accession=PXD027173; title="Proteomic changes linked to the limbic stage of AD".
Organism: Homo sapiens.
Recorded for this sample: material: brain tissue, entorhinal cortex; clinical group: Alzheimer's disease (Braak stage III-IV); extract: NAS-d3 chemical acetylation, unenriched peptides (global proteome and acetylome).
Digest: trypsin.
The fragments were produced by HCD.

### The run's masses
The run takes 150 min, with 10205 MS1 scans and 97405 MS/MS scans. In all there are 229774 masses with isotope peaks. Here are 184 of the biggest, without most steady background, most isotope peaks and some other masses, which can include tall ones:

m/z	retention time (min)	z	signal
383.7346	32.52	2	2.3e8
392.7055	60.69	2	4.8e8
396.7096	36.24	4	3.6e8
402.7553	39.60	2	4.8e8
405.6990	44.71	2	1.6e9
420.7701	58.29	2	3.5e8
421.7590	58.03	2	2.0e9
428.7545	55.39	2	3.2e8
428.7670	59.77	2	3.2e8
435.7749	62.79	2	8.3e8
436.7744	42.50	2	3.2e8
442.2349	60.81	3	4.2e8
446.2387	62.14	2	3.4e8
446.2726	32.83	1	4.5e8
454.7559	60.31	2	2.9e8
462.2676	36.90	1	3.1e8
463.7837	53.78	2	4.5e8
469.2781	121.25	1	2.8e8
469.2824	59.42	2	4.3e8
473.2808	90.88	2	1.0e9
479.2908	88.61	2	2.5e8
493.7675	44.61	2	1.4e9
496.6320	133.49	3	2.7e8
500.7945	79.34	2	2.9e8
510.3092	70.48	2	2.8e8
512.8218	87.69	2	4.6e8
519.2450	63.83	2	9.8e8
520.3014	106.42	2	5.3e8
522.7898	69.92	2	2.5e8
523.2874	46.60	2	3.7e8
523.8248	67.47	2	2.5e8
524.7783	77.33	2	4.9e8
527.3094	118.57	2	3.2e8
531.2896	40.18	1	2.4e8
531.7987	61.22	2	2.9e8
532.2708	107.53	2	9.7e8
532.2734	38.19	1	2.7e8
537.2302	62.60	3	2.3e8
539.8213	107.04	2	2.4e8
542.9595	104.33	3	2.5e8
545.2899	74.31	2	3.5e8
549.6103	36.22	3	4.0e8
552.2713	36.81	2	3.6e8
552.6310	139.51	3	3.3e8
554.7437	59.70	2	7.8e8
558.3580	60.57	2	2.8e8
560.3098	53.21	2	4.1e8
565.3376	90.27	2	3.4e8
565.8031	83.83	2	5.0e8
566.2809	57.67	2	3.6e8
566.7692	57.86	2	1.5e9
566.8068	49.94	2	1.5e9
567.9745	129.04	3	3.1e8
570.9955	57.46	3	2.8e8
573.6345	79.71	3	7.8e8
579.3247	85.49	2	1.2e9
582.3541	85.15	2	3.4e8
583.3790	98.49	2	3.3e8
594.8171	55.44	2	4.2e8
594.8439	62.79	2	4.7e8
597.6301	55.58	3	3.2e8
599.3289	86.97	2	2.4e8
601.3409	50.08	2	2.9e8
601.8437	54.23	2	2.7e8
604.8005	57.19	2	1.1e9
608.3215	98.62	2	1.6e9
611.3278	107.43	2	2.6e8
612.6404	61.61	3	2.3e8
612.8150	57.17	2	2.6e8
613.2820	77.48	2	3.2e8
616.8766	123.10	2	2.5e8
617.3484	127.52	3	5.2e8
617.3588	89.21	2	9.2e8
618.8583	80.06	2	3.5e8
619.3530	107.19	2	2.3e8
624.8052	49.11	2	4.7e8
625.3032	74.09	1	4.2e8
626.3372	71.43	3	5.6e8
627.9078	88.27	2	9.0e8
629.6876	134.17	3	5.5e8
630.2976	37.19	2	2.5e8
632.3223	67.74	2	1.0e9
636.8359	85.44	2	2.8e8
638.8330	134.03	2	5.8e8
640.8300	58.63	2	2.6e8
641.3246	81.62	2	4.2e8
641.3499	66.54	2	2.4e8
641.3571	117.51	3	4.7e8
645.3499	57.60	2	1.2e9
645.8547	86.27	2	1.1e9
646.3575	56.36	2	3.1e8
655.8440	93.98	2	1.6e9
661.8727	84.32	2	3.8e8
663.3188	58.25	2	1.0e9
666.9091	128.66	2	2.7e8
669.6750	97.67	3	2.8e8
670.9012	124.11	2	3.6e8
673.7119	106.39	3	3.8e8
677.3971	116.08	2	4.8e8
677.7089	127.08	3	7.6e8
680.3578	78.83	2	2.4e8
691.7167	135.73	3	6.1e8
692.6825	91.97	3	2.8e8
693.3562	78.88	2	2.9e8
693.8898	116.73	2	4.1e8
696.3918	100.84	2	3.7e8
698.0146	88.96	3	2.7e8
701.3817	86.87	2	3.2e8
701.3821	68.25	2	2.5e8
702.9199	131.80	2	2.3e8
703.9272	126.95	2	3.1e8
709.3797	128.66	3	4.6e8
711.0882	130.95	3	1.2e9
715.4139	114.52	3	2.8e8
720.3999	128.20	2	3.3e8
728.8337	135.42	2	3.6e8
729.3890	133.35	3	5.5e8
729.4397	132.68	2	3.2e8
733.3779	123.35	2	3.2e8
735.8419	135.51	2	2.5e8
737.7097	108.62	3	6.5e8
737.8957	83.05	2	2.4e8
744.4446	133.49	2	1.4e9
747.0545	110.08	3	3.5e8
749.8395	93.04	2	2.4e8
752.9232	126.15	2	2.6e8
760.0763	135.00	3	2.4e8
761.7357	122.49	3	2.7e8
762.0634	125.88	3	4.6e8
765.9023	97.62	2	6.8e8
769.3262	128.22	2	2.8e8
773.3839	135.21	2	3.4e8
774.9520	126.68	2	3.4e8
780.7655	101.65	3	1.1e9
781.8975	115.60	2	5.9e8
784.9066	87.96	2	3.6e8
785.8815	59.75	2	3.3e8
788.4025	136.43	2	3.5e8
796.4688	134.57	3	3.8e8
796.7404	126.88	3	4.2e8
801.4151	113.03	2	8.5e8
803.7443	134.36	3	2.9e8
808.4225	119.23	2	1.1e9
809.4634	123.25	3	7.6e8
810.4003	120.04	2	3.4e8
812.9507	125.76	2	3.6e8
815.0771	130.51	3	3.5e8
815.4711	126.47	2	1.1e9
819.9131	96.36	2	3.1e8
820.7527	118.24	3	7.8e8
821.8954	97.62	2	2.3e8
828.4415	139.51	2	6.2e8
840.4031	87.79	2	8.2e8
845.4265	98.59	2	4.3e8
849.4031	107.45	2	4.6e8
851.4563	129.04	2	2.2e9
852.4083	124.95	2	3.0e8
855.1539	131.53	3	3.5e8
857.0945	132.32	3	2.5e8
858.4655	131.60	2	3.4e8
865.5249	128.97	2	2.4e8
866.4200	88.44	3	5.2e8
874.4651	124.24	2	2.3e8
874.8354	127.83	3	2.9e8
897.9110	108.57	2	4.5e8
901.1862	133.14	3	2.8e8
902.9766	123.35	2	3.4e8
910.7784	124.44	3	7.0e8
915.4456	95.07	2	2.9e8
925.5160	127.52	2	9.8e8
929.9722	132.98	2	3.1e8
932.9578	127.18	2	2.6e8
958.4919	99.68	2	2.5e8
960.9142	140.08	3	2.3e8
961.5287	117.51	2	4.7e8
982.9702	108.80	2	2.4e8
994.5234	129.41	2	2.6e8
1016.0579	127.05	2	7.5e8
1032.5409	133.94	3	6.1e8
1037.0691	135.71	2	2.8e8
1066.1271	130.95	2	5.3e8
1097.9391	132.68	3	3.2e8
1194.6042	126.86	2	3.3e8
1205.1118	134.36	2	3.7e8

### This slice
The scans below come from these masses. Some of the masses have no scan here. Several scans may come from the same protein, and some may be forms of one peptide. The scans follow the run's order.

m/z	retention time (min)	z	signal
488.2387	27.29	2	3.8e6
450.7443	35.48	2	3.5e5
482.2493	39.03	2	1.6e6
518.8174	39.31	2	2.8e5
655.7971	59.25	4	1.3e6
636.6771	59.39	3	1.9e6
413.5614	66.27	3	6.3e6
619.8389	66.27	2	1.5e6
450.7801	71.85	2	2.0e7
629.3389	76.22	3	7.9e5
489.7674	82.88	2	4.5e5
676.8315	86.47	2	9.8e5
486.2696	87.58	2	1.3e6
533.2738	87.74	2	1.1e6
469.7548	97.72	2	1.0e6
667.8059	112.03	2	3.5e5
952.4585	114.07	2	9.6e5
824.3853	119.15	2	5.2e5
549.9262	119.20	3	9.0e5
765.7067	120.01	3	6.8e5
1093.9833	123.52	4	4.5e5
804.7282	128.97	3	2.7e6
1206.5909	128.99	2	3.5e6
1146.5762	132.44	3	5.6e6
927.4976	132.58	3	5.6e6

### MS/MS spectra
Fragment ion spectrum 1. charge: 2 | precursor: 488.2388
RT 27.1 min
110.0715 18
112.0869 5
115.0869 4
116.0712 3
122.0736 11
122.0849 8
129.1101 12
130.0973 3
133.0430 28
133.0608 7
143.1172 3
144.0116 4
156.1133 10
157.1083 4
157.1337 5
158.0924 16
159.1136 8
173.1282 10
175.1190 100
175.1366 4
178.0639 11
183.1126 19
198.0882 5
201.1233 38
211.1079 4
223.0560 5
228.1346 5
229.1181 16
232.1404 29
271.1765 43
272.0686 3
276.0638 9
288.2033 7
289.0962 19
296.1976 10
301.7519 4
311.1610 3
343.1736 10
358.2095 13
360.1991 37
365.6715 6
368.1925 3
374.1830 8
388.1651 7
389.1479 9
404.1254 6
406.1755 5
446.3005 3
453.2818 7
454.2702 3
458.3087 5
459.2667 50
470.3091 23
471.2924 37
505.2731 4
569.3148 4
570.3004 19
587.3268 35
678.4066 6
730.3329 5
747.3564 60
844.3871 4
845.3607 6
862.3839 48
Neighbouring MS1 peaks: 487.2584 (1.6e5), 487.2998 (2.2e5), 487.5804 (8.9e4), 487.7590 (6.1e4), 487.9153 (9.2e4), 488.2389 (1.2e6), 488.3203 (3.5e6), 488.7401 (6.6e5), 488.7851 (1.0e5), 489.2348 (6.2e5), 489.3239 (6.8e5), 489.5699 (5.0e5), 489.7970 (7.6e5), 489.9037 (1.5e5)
Leading candidate: LDC[+57.0215]QVQGR 99%
Protein: Neural cell adhesion molecule L1 (L1CAM, P32004)
Ions assigned: 175.1190 y(1), 747.3564 y(6), 459.2667 y(4), 862.3839 y(7), 201.1233 a(2), 360.1991 y(3), 587.3268 y(5), 232.1404 y(2), 133.0430 imm C(cam), 289.0962 int(C[+57.0215]Q), 570.3004 y(5)-NH3, 229.1181 b(2), 158.0924 y(1)-NH3, 343.1736 y(3)-NH3, 276.0638 int(DC[+57.0215]), 389.1479 b(3), 374.1830 y(6)²⁺, 388.1651 int(C[+57.0215]QV), 365.6715 y(6)-NH3²⁺, 845.3607 y(7)-NH3, 404.1254 int(DC[+57.0215]Q), 228.1346 int(QV), 112.0869 imm R-NH3, 730.3329 y(6)-NH3, 157.1083 y(1)-H2O, 211.1079 b(2)-H2O

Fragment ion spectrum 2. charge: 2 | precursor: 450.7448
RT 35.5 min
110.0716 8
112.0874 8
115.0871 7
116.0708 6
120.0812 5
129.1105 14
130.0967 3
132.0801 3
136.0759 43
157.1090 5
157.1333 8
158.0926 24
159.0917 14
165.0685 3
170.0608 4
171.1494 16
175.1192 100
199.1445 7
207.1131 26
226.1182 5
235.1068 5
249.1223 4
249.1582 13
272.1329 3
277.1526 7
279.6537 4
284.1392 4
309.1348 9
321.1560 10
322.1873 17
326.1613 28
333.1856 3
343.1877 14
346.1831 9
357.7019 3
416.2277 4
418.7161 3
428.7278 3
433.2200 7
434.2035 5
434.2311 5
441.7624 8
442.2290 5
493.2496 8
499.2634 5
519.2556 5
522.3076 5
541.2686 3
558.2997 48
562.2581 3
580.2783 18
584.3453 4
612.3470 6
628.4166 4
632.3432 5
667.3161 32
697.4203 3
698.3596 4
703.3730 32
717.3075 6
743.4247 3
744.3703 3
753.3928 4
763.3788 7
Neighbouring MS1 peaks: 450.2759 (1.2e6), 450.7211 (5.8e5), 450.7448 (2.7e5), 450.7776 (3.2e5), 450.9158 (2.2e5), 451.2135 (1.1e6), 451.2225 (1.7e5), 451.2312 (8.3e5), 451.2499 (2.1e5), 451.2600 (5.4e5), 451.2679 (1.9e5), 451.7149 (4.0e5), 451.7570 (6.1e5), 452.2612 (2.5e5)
Leading candidate: WRPQGTR 90%
Protein: Neural cell adhesion molecule L1 (L1CAM, P32004)
Ions assigned: 175.1192 y(1), 558.2997 y(5), 326.1613 b(2)-NH3, 158.0926 y(1)-NH3, 343.1877 b(2), 159.0917 imm W, 112.0874 imm R-NH3, 442.2290 parent-NH3²⁺, 157.1090 y(1)-H2O, 279.6537 y(5)²⁺, 333.1856 y(3), 541.2686 y(5)-NH3, 357.7019 y(6)²⁺

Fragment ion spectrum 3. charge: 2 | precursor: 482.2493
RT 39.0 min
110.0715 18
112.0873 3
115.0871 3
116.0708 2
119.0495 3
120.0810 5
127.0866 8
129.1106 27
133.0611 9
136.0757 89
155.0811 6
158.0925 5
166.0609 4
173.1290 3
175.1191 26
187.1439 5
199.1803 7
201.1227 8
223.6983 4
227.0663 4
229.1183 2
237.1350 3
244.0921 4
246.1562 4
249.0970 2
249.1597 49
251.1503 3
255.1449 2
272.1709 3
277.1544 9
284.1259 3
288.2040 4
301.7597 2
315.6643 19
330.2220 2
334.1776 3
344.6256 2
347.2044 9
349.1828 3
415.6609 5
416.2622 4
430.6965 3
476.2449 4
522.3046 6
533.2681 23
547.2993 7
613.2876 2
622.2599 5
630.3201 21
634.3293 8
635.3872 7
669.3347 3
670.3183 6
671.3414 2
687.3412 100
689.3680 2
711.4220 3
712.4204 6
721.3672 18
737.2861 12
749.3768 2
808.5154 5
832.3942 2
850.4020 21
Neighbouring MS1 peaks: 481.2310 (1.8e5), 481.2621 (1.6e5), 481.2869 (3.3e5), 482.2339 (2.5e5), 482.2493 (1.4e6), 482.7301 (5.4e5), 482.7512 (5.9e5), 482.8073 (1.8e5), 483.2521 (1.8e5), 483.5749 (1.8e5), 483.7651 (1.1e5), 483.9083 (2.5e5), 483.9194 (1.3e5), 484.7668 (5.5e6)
Leading candidate: LYGPGETAR 99%
Protein: Neural cell adhesion molecule L1 (L1CAM, P32004)
Ions assigned: 687.3412 y(7), 136.0757 imm Y, 249.1597 a(2), 175.1191 y(1), 533.2681 y(5), 630.3201 y(6), 850.4020 y(8), 315.6643 y(6)²⁺, 347.2044 y(3), 277.1544 b(2), 127.0866 int(GP-CO), 670.3183 y(7)-NH3, 155.0811 int(GP), 158.0925 y(1)-NH3, 246.1562 y(2), 476.2449 y(4), 669.3347 y(7)-H2O, 334.1776 b(3), 112.0873 imm R-NH3, 284.1259 int(PGE), 832.3942 y(8)-H2O

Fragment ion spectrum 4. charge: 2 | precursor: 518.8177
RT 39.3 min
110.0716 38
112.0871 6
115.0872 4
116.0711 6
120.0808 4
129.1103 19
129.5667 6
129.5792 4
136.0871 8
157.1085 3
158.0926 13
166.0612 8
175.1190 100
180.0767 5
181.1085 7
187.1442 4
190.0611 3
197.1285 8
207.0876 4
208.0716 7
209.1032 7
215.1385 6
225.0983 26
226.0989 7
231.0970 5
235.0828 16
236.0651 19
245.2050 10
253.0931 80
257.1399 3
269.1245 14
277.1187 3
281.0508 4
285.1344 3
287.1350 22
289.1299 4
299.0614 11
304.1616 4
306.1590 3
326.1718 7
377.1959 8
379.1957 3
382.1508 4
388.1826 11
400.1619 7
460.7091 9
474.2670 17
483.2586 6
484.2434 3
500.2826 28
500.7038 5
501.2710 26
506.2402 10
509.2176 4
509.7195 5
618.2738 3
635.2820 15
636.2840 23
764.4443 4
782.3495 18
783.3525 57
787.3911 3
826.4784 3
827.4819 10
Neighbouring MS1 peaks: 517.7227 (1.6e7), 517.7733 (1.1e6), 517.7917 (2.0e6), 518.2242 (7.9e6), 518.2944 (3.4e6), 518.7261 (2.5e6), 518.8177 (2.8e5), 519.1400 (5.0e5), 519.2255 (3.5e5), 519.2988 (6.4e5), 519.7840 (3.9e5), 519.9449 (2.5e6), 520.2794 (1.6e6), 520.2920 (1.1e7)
Leading candidate: unknown

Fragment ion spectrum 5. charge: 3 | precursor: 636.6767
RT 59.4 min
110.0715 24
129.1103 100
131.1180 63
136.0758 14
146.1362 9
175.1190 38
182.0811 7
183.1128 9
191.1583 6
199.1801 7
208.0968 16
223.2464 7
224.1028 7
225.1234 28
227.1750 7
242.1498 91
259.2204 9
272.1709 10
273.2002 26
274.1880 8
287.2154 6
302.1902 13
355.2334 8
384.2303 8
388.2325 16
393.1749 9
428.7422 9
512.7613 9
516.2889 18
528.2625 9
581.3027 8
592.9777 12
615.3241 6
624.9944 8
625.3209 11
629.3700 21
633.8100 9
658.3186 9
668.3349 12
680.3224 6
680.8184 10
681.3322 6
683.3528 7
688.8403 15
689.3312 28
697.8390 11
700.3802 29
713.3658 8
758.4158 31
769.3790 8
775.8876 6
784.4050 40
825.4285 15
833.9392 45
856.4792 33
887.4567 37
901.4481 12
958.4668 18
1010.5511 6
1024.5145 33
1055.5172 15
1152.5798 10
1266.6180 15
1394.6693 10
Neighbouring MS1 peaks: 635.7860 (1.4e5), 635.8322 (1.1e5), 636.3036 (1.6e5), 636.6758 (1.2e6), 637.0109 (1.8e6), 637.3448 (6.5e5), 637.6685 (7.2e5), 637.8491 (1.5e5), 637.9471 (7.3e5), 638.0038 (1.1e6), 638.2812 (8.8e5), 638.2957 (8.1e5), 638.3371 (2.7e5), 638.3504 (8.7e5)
Leading candidate: RLKVSGNQHEELQNVR selected as M+1 70%; RLKVSGN[+0.9840]QHEELQNVR 20%
Either deamidation, or the instrument picked a heavier isotope.
Protein: Atlastin-1 (ATL1, Q8WXF7)
Ions assigned under the best match: 175.1190 y(1), 887.4567 y(7), 1024.5145 y(8), 758.4158 y(6), 110.0715 imm H, 629.3700 y(5), 516.2889 y(4), 388.2325 y(3), 1266.6180 y(10), 1152.5798 y(9), 512.7613 y(8)²⁺, 633.8100 y(10)²⁺, 274.1880 y(2)

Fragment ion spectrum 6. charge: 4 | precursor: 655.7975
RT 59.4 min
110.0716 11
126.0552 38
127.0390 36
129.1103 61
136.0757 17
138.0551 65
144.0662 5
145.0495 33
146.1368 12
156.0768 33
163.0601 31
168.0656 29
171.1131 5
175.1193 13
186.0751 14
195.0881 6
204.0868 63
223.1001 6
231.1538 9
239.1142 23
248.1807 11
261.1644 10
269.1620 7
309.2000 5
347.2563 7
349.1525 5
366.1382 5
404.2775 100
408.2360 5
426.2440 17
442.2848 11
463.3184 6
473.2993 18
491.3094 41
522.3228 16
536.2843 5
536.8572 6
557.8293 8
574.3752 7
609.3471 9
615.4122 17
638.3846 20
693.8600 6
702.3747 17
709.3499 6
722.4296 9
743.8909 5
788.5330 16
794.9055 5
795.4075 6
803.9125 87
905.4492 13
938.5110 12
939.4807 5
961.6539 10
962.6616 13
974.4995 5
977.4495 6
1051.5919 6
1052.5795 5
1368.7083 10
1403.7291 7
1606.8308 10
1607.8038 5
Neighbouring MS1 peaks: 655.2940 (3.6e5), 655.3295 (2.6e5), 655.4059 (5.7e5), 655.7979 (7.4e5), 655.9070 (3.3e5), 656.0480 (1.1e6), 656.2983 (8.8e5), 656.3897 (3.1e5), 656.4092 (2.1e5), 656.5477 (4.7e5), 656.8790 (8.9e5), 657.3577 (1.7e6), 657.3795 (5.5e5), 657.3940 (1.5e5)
Leading candidate: THN[+1216.4229]LTDLSPHLR 90%
Protein: Neural cell adhesion molecule L1 (L1CAM, P32004)
Ions assigned: 803.9125 Y1²⁺, 138.0551 ox HexNAc fragment, 204.0868 ox HexNAc, 168.0656 ox HexNAc-2H2O, 239.1142 b(2), 702.3747 Y0²⁺, 522.3228 y(4), 186.0751 ox HexNAc-H2O, 905.4492 Y2²⁺, 175.1193 y(1), 938.5110 y(8), 110.0716 imm H, 1606.8308 Y1, 722.4296 y(6), 609.3471 y(5), 1403.7291 Y0, 1051.5919 y(9), 795.4075 b(7), 408.2360 y(3)-NH3, 536.2843 Y1³⁺, 366.1382 ox HexHexNAc, 144.0662 ox HexNAc fragment

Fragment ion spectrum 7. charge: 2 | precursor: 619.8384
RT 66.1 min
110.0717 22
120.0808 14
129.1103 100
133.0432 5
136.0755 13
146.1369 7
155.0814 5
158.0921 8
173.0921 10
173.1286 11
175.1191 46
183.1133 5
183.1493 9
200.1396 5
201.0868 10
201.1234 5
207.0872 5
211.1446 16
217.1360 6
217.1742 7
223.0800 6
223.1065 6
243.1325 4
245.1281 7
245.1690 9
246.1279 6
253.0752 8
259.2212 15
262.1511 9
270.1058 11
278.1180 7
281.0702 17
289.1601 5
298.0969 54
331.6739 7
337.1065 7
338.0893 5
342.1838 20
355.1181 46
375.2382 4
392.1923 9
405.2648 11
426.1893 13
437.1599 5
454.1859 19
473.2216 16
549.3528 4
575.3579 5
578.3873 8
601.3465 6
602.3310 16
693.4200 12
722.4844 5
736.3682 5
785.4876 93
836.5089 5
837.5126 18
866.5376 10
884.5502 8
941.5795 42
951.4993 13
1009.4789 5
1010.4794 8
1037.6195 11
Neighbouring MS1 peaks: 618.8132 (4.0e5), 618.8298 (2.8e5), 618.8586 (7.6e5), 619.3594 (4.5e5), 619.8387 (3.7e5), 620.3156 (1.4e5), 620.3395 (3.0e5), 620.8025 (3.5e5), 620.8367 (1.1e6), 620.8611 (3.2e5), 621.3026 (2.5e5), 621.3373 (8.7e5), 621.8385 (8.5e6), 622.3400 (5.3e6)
Leading candidate: C[+57.0215]HGVPLVTISR 99%
Protein: Dihydropyrimidinase-related protein 5 (DPYSL5, Q9BPU6) (or a close relative)
Ions assigned: 785.4876 y(7), 298.0969 b(2), 355.1181 b(3), 175.1191 y(1), 941.5795 y(9), 110.0717 imm H, 454.1859 b(4), 211.1446 int(PL), 426.1893 a(4), 173.1286 int(VT-CO), 262.1511 y(2), 183.1493 int(PL-CO), 884.5502 y(8), 158.0921 y(1)-NH3, 337.1065 b(3)-H2O, 201.1234 int(VT), 133.0432 a(1), 183.1133 int(VT-H2O), 375.2382 y(3)

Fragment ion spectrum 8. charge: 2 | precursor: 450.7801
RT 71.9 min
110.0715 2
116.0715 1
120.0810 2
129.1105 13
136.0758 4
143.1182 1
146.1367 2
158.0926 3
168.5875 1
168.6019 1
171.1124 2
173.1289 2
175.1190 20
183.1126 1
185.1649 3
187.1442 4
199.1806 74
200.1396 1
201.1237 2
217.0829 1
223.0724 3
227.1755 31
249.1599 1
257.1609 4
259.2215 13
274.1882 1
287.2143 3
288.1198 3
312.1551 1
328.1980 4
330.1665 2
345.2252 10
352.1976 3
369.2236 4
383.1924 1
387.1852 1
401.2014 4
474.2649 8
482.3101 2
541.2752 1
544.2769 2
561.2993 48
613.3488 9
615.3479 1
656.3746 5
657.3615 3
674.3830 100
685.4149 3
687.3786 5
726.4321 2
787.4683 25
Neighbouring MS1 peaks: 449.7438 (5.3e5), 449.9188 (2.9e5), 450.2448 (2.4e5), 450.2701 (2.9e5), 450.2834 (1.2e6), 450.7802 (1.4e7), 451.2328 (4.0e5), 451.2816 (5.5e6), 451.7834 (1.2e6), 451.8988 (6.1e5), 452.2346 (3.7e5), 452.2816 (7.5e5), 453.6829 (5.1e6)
Leading candidate: ILLSEAVR 99%
Protein: Atlastin-1 (ATL1, Q8WXF7)
Ions assigned: 674.3830 y(6), 199.1806 a(2), 561.2993 y(5), 227.1755 b(2), 787.4683 y(7), 175.1190 y(1), 345.2252 y(3), 474.2649 y(4), 656.3746 y(6)-H2O, 401.2014 int(LSEA), 257.1609 y(2)-NH3, 328.1980 y(3)-NH3, 288.1198 int(SEA), 657.3615 y(6)-NH3, 158.0926 y(1)-NH3, 173.1289 int(LS-CO), 201.1237 int(LS), 544.2769 y(5)-NH3, 330.1665 int(LSE), 171.1124 int(AV), 312.1551 int(LSE-H2O), 183.1126 int(LS-H2O), 143.1182 int(AV-CO), 387.1852 int(SEAV), 217.0829 int(SE), 274.1882 y(2)

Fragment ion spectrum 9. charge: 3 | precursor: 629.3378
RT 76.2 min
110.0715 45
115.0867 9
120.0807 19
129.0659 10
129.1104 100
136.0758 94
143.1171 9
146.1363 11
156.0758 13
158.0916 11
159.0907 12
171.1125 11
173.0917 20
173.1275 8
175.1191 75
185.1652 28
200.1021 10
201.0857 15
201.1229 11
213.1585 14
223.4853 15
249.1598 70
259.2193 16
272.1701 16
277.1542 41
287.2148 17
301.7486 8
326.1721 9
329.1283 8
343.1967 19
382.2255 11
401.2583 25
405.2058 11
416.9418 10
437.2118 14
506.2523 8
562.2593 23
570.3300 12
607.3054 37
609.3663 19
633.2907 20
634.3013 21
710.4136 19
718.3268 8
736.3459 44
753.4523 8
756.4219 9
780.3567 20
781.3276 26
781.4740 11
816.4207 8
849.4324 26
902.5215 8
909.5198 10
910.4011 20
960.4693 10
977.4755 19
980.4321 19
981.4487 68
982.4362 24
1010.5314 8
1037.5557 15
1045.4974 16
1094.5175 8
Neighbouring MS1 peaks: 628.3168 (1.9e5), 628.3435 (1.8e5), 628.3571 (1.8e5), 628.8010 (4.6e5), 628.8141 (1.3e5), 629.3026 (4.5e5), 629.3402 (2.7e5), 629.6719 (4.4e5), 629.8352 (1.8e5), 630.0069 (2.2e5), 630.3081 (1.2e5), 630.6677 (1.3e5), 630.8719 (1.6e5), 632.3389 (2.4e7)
Leading candidate: IREPLTAQQLETTTER 99%
Protein: Coiled-coil and C2 domain-containing protein 1A (CC2D1A, Q6P1N0)
Ions assigned: 175.1191 y(1), 736.3459 y(6), 607.3054 y(5), 849.4324 y(7), 609.3663 b(5), 977.4755 y(8), 710.4136 b(6), 1037.5557 b(9), 158.0916 y(1)-NH3, 405.2058 y(3), 382.2255 b(7)-H2O²⁺, 960.4693 y(8)-NH3, 909.5198 b(8), 718.3268 y(6)-H2O, 506.2523 y(4)

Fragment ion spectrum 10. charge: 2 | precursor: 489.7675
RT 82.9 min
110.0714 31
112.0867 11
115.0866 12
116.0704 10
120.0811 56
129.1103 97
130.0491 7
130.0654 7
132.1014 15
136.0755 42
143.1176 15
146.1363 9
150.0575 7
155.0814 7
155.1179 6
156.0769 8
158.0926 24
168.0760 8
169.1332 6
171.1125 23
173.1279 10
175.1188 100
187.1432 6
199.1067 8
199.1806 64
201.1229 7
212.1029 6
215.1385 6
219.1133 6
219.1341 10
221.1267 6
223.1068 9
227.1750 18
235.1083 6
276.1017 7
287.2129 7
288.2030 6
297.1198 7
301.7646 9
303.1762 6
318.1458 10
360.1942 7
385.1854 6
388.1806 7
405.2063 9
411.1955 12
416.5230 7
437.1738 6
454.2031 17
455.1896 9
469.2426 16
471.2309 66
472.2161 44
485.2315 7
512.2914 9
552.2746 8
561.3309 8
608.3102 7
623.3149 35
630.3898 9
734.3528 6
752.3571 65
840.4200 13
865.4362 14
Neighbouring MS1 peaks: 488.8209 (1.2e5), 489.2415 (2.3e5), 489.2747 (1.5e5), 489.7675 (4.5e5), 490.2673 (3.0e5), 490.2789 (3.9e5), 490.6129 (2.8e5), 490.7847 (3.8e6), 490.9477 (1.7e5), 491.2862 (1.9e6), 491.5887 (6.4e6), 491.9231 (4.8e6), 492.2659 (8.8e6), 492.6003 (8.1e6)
Leading candidate: LLEAFTER 95%
Protein: Golgi-specific brefeldin A-resistance guanine nucleotide exchange factor 1 (GBF1, Q92538)
Ions assigned: 175.1188 y(1), 752.3571 y(6), 199.1806 a(2), 120.0811 imm F, 623.3149 y(5), 158.0926 y(1)-NH3, 227.1750 b(2), 865.4362 y(7), 112.0867 imm R-NH3, 405.2063 y(3), 552.2746 y(4), 388.1806 y(3)-NH3, 734.3528 y(6)-H2O

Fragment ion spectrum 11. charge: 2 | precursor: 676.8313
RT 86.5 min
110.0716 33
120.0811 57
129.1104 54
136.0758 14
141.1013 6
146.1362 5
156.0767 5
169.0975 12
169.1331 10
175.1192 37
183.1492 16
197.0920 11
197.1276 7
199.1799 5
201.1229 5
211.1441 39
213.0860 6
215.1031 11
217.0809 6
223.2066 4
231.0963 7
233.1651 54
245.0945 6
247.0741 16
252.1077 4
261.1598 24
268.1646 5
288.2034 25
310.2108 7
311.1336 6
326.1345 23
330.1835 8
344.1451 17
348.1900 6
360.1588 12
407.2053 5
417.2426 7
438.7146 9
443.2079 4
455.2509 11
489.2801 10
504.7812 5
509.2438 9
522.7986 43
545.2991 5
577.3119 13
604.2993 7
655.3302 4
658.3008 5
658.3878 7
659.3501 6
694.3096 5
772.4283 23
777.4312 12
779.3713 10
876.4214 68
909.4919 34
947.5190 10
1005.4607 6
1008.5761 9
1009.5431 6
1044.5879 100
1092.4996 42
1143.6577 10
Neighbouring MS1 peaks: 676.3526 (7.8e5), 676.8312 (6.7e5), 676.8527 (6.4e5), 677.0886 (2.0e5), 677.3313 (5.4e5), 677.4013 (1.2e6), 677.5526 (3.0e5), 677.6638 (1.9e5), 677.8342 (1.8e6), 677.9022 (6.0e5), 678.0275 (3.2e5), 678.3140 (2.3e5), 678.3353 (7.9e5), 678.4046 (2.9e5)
Leading candidate: FLSEPSDAVTMR 99%
Protein: Netrin receptor DCC (DCC, P43146)
Ions assigned: 876.4214 y(8), 120.0811 imm F, 233.1651 a(2), 1092.4996 y(10), 175.1192 y(1), 261.1598 b(2), 577.3119 y(5), 779.3713 y(7), 438.7146 y(8)²⁺, 330.1835 b(3)-H2O, 348.1900 b(3), 1005.4607 y(9), 407.2053 y(3)

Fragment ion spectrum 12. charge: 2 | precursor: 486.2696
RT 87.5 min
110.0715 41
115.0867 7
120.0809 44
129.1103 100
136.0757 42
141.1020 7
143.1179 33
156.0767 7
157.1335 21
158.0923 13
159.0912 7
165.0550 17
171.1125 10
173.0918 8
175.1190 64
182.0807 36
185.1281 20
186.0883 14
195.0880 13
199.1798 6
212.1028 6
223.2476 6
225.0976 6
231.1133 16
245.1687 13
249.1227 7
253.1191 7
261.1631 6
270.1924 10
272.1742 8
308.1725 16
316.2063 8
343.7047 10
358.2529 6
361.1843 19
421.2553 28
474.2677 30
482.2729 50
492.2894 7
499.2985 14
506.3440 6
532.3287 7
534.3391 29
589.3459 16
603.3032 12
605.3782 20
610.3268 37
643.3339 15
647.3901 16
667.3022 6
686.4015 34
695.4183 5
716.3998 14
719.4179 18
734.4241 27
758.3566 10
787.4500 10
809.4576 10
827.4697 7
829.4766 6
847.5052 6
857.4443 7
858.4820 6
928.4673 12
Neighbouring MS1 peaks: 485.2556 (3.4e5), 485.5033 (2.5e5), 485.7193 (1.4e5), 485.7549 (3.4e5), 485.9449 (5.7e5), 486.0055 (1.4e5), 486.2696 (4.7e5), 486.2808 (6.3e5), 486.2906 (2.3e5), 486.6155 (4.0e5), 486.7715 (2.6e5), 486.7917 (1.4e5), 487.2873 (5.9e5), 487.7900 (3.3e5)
Leading candidate: HGLLLANAY 99%
Protein: Neural cell adhesion molecule L1 (L1CAM, P32004)
Ions assigned: 136.0757 imm Y, 110.0715 imm H, 182.0807 y(1), 534.3391 b(5), 421.2553 b(4), 605.3782 b(6), 719.4179 b(7), 308.1725 b(3), 195.0880 b(2), 253.1191 y(2), 506.3440 a(5)

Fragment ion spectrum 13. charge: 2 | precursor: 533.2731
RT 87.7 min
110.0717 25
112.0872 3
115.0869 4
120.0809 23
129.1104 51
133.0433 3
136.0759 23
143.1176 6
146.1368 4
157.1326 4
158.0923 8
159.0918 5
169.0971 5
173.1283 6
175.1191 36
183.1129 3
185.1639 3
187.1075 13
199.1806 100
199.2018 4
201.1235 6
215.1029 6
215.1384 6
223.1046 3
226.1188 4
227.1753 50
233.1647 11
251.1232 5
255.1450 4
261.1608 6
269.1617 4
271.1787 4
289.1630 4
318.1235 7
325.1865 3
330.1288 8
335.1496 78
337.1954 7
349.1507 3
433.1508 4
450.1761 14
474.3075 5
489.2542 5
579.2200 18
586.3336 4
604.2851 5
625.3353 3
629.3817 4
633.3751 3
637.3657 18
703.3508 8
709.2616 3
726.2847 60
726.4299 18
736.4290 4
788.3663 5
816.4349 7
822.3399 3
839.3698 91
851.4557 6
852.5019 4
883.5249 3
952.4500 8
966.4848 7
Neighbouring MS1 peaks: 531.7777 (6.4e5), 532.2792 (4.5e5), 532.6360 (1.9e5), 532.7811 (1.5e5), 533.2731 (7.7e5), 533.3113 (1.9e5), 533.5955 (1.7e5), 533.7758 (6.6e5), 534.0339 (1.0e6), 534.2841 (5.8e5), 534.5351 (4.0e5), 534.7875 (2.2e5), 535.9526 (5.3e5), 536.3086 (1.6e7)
Leading candidate: IIIFEDC[+57.0215]R 99%
Protein: Exportin-7 (XPO7, Q9UIA9)
Ions assigned: 199.1806 a(2), 839.3698 y(6), 335.1496 y(2), 726.2847 y(5), 227.1753 b(2), 175.1191 y(1), 120.0809 imm F, 579.2200 y(4), 450.1761 y(3), 233.1647 int(IF-CO), 952.4500 y(7), 158.0923 y(1)-NH3, 318.1235 y(2)-NH3, 261.1608 int(IF), 433.1508 y(3)-NH3, 112.0872 imm R-NH3, 709.2616 y(5)-NH3, 822.3399 y(6)-NH3, 133.0433 imm C(cam)

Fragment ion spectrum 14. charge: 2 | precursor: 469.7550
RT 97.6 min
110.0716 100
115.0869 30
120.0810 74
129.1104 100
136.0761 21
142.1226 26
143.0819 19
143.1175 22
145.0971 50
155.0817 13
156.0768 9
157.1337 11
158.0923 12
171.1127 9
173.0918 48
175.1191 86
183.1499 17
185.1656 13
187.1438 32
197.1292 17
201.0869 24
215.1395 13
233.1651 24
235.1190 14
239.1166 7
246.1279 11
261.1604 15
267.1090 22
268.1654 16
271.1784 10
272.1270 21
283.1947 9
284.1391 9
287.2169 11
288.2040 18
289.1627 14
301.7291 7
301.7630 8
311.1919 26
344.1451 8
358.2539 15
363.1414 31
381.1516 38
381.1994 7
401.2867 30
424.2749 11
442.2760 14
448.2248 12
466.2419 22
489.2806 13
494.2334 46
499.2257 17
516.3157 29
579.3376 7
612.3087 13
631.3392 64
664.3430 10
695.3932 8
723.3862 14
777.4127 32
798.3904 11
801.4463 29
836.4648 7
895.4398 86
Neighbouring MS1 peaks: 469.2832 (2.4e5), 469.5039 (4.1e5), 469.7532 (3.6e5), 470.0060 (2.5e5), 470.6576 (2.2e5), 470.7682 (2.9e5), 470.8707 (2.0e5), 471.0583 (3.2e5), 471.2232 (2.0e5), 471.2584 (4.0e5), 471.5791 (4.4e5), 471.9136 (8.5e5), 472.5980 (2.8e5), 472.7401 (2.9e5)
Leading candidate: unknown

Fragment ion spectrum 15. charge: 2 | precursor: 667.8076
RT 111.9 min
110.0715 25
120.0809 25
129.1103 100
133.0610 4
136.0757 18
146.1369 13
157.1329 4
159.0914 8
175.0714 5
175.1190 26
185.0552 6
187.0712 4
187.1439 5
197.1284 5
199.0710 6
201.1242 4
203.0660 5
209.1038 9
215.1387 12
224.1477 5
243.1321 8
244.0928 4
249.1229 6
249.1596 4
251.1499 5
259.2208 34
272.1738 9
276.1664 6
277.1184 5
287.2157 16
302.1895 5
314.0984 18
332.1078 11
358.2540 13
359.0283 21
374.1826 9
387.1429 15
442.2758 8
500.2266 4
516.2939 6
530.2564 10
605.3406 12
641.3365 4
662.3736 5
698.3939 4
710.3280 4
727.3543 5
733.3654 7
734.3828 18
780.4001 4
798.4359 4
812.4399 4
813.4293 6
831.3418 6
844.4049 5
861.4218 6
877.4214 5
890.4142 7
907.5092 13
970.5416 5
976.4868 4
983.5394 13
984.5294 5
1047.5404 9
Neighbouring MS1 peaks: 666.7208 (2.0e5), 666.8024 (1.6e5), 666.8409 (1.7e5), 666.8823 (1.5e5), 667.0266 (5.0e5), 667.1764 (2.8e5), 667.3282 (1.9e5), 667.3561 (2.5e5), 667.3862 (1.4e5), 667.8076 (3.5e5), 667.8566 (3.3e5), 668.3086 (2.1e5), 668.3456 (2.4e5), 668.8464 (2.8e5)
Leading candidate: DSELYQVLHAC[+57.0215] 90%
Protein: Dihydropyrimidinase-related protein 5 (DPYSL5, Q9BPU6)
Ions assigned: 110.0715 imm H, 314.0984 b(3)-H2O, 136.0757 imm Y, 387.1429 y(3), 332.1078 b(3), 890.4142 y(7), 185.0552 b(2)-H2O, 727.3543 y(6), 175.0714 a(2), 203.0660 b(2), 710.3280 y(6)-NH3, 500.2266 y(4)

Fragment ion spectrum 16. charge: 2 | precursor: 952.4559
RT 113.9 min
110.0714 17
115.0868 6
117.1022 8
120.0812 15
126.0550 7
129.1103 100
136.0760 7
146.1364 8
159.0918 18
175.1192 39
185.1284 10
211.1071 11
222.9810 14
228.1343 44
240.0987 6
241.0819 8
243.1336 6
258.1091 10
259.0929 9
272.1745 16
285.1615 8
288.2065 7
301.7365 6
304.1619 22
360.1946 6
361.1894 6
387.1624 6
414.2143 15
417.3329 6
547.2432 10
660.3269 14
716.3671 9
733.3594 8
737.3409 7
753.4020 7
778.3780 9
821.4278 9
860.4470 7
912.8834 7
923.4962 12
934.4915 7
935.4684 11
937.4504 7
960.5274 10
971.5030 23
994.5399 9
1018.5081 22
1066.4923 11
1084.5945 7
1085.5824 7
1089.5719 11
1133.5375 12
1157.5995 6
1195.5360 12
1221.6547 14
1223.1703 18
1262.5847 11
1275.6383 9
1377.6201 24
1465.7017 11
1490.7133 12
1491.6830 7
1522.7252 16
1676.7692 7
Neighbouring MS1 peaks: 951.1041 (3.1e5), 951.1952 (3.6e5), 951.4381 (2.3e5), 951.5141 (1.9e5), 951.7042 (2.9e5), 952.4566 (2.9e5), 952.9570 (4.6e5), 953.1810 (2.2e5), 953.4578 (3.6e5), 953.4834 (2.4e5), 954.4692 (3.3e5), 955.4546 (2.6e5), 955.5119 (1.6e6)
Leading candidate: VQWLDEDGTTVLQDER 99%
Protein: Neural cell adhesion molecule L1 (L1CAM, P32004)
Ions assigned: 228.1343 b(2), 175.1192 y(1), 1377.6201 y(12), 304.1619 y(2), 1018.5081 y(9), 159.0918 imm W, 414.2143 b(3), 660.3269 y(5), 1133.5375 y(10), 1490.7133 y(13), 211.1071 b(2)-NH3, 1262.5847 y(11), 547.2432 y(4), 1676.7692 y(14), 860.4470 y(7), 737.3409 y(13)-NH3²⁺

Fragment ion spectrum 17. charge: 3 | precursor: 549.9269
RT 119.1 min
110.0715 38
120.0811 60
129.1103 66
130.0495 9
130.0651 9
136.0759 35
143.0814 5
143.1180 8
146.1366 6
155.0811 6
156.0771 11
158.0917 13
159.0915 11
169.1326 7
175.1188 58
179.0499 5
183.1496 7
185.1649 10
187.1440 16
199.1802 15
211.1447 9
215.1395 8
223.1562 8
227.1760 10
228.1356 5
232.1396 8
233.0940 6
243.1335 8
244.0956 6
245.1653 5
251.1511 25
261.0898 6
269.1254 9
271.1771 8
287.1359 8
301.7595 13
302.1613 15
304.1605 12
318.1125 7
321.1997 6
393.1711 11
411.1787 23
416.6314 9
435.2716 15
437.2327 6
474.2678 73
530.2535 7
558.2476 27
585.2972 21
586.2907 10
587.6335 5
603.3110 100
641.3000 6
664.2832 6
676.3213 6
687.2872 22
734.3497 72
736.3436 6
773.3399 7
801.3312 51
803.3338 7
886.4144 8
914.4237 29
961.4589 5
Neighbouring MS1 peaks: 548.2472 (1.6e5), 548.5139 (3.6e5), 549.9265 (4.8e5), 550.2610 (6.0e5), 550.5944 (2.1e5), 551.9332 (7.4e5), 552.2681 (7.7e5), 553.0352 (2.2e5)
Leading candidate: HLC[+57.0215]FENLMEGIER 99%
Protein: Exportin-7 (XPO7, Q9UIA9)
Ions assigned: 603.3110 y(5), 474.2678 y(4), 734.3497 y(6), 120.0811 imm F, 175.1188 y(1), 801.3312 b(6), 110.0715 imm H, 914.4237 b(7), 558.2476 b(4), 251.1511 b(2), 411.1787 b(3), 687.2872 b(5), 585.2972 y(5)-H2O, 302.1613 y(5)²⁺, 158.0917 y(1)-NH3, 304.1605 y(2), 393.1711 b(3)-H2O, 586.2907 y(5)-NH3, 243.1335 int(IE), 215.1395 int(IE-CO), 287.1359 y(2)-NH3, 223.1562 a(2), 530.2535 a(4), 318.1125 int(MEG), 773.3399 a(6), 233.0940 int(ME-CO), 261.0898 int(ME), 664.2832 b(11)-NH3²⁺, 961.4589 y(8), 228.1356 int(NL)

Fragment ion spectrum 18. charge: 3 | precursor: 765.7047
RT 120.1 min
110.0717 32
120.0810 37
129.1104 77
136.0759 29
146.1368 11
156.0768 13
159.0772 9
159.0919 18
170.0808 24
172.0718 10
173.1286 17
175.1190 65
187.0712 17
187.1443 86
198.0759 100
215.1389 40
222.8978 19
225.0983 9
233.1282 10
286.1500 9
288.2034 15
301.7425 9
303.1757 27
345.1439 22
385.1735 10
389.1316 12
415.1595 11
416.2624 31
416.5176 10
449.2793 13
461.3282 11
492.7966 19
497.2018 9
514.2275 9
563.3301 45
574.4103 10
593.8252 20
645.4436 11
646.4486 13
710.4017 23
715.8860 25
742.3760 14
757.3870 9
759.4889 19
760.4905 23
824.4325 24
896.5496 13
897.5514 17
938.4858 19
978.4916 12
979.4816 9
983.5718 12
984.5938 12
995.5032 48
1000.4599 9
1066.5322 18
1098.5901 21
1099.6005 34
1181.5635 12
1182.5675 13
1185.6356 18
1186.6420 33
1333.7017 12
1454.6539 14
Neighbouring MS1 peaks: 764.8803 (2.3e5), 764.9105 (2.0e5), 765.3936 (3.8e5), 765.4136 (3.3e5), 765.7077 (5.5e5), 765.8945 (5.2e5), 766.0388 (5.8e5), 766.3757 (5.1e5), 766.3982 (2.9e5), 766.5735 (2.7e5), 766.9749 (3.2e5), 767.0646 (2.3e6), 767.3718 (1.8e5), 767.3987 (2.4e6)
Leading candidate: TIIDGNQVSGEDAGNNFFLQR 99%
Protein: NEDD8-activating enzyme E1 regulatory subunit (NAE1, Q13564)
Ions assigned: 187.1443 a(2), 175.1190 y(1), 995.5032 y(8), 563.3301 y(4), 215.1389 b(2), 120.0810 imm F, 416.2624 y(3), 303.1757 y(2), 824.4325 y(6), 710.4017 y(5), 938.4858 y(7), 1066.5322 y(9), 1454.6539 y(13), 742.3760 b(7), 1182.5675 y(10) iso1, 978.4916 y(8)-NH3, 389.1316 int(SGED), 1181.5635 y(10), 415.1595 int(DGNQ), 286.1500 y(2)-NH3

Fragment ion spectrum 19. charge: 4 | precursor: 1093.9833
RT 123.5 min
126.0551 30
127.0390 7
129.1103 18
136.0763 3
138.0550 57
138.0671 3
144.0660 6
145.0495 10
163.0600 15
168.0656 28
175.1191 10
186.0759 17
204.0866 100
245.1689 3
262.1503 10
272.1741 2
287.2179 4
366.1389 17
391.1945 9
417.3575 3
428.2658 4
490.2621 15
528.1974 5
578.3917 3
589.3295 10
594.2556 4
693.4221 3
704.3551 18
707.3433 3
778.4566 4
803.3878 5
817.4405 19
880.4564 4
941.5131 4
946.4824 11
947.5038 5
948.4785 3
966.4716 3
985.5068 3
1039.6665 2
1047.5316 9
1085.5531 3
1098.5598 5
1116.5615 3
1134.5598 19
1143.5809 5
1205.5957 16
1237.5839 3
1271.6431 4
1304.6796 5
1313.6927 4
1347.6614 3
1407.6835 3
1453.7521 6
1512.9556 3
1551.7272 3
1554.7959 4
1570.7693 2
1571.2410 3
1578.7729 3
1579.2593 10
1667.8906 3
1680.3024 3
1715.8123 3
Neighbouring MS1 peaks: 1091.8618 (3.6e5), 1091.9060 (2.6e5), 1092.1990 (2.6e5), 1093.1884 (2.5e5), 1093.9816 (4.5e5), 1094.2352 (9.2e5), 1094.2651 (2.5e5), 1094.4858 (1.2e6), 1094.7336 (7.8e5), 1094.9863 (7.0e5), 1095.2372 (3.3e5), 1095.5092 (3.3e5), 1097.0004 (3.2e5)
Leading candidate: LVIHSLDYSDQGN[+1216.4229]YSC[+57.0215]VASTELDVVESR 90%
Protein: Neural cell adhesion molecule L1 (L1CAM, P32004)
Ions assigned: 204.0866 ox HexNAc, 138.0550 ox HexNAc fragment, 168.0656 ox HexNAc-2H2O, 817.4405 y(7), 1134.5598 y(10), 704.3551 y(6), 186.0759 ox HexNAc-H2O, 366.1389 ox HexHexNAc, 1205.5957 y(11), 490.2621 y(4), 946.4824 y(8), 175.1191 y(1), 262.1503 y(2), 589.3295 y(5), 391.1945 y(3), 1047.5316 y(9), 144.0660 ox HexNAc fragment, 528.1974 ox Hex2HexNAc, 1304.6796 y(12), 1143.5809 b(10), 803.3878 b(14)²⁺, 941.5131 b(8), 1271.6431 b(11), 778.4566 b(7), 1578.7729 Y0²⁺, 1551.7272 y(14), 1116.5615 y(10)-H2O, 136.0763 imm Y, 1680.3024 Y1²⁺

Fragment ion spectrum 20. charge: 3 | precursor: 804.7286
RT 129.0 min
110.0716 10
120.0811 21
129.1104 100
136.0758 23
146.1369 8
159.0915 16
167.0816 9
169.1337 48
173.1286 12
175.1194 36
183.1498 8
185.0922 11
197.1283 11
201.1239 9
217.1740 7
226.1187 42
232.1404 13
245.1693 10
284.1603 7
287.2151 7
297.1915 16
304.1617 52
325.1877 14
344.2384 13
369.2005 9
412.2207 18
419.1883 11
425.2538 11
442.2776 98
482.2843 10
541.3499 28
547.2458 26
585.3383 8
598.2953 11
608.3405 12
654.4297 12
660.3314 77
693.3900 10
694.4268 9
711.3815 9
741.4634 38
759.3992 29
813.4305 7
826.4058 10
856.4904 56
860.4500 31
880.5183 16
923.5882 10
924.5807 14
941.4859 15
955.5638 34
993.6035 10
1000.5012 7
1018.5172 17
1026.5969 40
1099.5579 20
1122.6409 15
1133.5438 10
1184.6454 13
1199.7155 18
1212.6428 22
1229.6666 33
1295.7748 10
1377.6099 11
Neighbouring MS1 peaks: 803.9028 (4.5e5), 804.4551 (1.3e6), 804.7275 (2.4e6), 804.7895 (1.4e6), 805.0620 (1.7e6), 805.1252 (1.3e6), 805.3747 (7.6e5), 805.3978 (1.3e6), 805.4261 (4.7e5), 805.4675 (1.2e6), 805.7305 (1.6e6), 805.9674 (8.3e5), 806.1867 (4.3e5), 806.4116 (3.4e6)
Compared with scan 16, this peptide measures about 508.27 Da heavier. The peaks in common include scan 16's y(1), y(2), y(4), y(5), y(7), y(9), y(10) and y(12).
Leading candidate: GAPVPSVQWLDEDGTTVLQDER 99%
Protein: Neural cell adhesion molecule L1 (L1CAM, P32004)
Ions assigned: 660.3314 y(5), 304.1617 y(2), 226.1187 b(3), 175.1194 y(1), 860.4500 y(7), 759.3992 y(6), 547.2458 y(4), 412.2207 int(PSVQ), 1018.5172 y(9), 159.0915 imm W, 297.1915 a(4), 325.1877 b(4), 608.3405 b(7), 419.1883 y(3), 1377.6099 y(12), 598.2953 int(PSVQW), 1133.5438 y(10), 711.3815 int(PSVQWL), 284.1603 int(VPS), 1000.5012 y(9)-H2O

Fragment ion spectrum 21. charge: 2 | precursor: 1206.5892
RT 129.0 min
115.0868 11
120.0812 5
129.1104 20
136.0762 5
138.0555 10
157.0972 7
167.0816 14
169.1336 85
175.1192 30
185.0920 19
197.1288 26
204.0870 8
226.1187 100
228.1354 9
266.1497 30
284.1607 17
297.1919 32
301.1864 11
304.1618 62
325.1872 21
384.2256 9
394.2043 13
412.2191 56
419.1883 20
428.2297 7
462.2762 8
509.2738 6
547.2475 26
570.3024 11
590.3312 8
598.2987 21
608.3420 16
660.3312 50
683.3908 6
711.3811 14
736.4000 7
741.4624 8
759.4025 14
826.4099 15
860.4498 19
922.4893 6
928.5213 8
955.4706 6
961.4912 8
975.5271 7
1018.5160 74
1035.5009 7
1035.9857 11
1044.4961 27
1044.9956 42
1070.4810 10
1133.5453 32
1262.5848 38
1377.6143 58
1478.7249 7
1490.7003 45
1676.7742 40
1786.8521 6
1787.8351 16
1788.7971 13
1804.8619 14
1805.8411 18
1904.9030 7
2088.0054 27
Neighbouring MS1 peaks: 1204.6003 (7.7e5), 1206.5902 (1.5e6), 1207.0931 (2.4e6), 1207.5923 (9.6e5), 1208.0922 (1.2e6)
The same neutral mass as scan 20, in a different charge state and at about the same time. Shared peaks include that scan's y(3), y(4), y(5), y(6), y(7), y(9), y(10) and y(12).
Leading candidate: GAPVPSVQWLDEDGTTVLQDER 99%
Protein: Neural cell adhesion molecule L1 (L1CAM, P32004)
Ions assigned: 226.1187 b(3), 169.1336 int(PV-CO), 1018.5160 y(9), 304.1618 y(2), 1377.6143 y(12), 412.2191 int(PSVQ), 660.3312 y(5), 1490.7003 y(13), 1044.9956 y(18)²⁺ iso1, 1676.7742 y(14), 1262.5848 y(11), 1133.5453 y(10), 297.1919 a(4), 175.1192 y(1), 266.1497 int(VPS-H2O), 1044.4961 y(18)²⁺, 2088.0054 y(18), 547.2475 y(4), 197.1288 int(PV), 325.1872 b(4), 598.2987 int(PSVQW), 419.1883 y(3), 860.4498 y(7), 185.0920 int(PS), 284.1607 int(VPS), 608.3420 b(7), 167.0816 int(PS-H2O), 759.4025 y(6), 711.3811 int(PSVQWL), 1035.9857 y(18)-NH3²⁺, 228.1354 int(VQ), 590.3312 b(7)-H2O, 961.4912 y(8), 1035.5009 y(18)-H2O²⁺, 157.0972 int(PS-CO), 736.4000 b(8), 428.2297 int(QWL), 509.2738 b(6)

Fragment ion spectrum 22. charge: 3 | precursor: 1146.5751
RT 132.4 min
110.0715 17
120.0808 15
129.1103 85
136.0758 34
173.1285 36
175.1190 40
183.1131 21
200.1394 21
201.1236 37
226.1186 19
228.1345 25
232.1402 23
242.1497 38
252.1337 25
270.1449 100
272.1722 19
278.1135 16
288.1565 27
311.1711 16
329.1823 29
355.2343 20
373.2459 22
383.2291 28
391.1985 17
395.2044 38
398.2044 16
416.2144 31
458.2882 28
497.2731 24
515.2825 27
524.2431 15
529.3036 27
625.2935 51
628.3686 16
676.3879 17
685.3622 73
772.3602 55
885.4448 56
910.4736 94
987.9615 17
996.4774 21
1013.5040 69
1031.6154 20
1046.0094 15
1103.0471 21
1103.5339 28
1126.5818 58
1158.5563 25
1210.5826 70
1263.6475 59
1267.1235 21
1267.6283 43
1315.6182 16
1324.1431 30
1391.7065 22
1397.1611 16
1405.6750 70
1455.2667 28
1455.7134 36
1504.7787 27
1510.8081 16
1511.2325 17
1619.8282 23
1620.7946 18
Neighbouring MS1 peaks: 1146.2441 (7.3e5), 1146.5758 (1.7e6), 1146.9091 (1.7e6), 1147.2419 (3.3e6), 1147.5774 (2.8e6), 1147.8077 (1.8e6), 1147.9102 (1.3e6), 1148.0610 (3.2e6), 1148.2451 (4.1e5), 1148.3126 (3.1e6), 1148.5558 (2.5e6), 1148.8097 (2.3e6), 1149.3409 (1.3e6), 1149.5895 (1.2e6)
Leading candidate: ISSIQVYNLSQNVQEDDLQHLQLFTEYGR 99%
Protein: Atlastin-1 (ATL1, Q8WXF7)
Ions assigned: 270.1449 b(3)-H2O, 1210.5826 y(20)²⁺, 1405.6750 y(23)²⁺, 1013.5040 y(8), 1263.6475 y(10), 1126.5818 y(9), 885.4448 y(7), 772.3602 y(6), 625.2935 y(5), 1267.6283 y(21)²⁺ iso1, 175.1190 y(1), 242.1497 int(IQ), 395.2044 y(3), 201.1236 b(2), 173.1285 a(2), 136.0758 imm Y, 416.2144 int(SSIQ), 1324.1431 y(22)²⁺, 329.1823 int(SIQ), 383.2291 b(4)-H2O, 529.3036 b(5), 288.1565 b(3), 1504.7787 y(12), 228.1345 int(QV), 1158.5563 y(19)-NH3²⁺, 1619.8282 y(13), 232.1402 y(2), 1391.7065 y(11), 1103.0471 y(18)²⁺, 996.4774 y(16)²⁺, 183.1131 b(2)-H2O, 1267.1235 y(21)²⁺, 200.1394 int(QV-CO), 355.2343 int(LQL), 987.9615 y(16)-NH3²⁺, 110.0715 imm H, 391.1985 int(QVY), 311.1711 int(SIQ-H2O), 278.1135 int(YN), 628.3686 b(6), 1315.6182 y(22)-NH3²⁺, 1397.1611 y(23)-NH3²⁺, 524.2431 y(4), 1046.0094 y(17)²⁺, 120.0808 imm F

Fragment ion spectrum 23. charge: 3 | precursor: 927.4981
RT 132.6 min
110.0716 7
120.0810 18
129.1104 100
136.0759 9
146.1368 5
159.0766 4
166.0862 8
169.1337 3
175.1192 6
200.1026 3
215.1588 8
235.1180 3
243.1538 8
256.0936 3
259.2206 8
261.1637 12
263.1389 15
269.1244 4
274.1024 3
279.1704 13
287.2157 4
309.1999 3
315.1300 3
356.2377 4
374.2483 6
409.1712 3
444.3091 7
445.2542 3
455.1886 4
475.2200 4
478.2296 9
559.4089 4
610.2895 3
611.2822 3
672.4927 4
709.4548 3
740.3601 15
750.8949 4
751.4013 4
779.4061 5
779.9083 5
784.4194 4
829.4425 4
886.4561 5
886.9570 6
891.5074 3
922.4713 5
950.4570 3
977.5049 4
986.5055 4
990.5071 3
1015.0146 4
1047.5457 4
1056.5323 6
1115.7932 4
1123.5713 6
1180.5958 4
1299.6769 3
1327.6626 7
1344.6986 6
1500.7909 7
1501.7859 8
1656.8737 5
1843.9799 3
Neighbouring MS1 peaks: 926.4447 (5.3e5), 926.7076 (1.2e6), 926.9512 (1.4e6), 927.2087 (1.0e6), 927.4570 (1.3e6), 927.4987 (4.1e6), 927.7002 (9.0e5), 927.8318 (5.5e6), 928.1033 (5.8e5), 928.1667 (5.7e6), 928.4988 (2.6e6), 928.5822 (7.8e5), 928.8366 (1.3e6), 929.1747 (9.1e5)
Leading candidate: no reliable match

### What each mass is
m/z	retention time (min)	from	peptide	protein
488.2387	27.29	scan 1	LDC[+57.0215]QVQGR	L1CAM
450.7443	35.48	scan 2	WRPQGTR	L1CAM
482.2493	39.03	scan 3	LYGPGETAR	L1CAM
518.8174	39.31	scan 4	unknown	-
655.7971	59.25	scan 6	THN[+1216.4229]LTDLSPHLR	L1CAM
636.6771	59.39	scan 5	RLKVSGNQHEELQNVR selected as M+1 (uncertain)	ATL1
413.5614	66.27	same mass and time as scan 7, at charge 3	C[+57.0215]HGVPLVTISR	DPYSL5 (or a close relative)
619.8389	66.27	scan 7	C[+57.0215]HGVPLVTISR	DPYSL5 (or a close relative)
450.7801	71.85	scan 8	ILLSEAVR	ATL1
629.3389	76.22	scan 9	IREPLTAQQLETTTER	CC2D1A
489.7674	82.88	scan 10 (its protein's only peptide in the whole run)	LLEAFTER	GBF1 (rests on one peptide)
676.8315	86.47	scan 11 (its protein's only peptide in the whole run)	FLSEPSDAVTMR	DCC (rests on one peptide)
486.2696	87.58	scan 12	HGLLLANAY	L1CAM
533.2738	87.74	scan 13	IIIFEDC[+57.0215]R	XPO7
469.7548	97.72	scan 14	unknown	-
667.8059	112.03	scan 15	DSELYQVLHAC[+57.0215]	DPYSL5
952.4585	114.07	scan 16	VQWLDEDGTTVLQDER	L1CAM
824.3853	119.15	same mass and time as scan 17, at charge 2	HLC[+57.0215]FENLMEGIER	XPO7
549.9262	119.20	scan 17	HLC[+57.0215]FENLMEGIER	XPO7
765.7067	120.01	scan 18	TIIDGNQVSGEDAGNNFFLQR	NAE1
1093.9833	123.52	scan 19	LVIHSLDYSDQGN[+1216.4229]YSC[+57.0215]VASTELDVVESR	L1CAM
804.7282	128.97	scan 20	GAPVPSVQWLDEDGTTVLQDER	L1CAM
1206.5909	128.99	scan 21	GAPVPSVQWLDEDGTTVLQDER	L1CAM
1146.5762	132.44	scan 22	ISSIQVYNLSQNVQEDDLQHLQLFTEYGR	ATL1
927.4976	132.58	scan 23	unknown	-

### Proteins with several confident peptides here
- Scans 1, 2, 3, 6, 12, 16, 19, 20 and 21: 8 peptides of Neural cell adhesion molecule L1 (L1CAM, P32004). These scans cover residues 343-359, 410-418, 452-473, 576-603, 754-760 and 977-988 of its 1257 residues.
- Scans 5, 8 and 22: 3 peptides of Atlastin-1 (ATL1, Q8WXF7). These scans cover residues 56-63, 170-198 and 239-254 of its 558 residues.
- Scans 7 and 15: 2 peptides of Dihydropyrimidinase-related protein 5 (DPYSL5, Q9BPU6). These scans cover residues 171-181 and 432-442 of its 564 residues. 1 of the peptides could also come from a close relative.
- Scans 13 and 17: 2 peptides of Exportin-7 (XPO7, Q9UIA9). These scans cover residues 989-996 and 1036-1048 of its 1087 residues.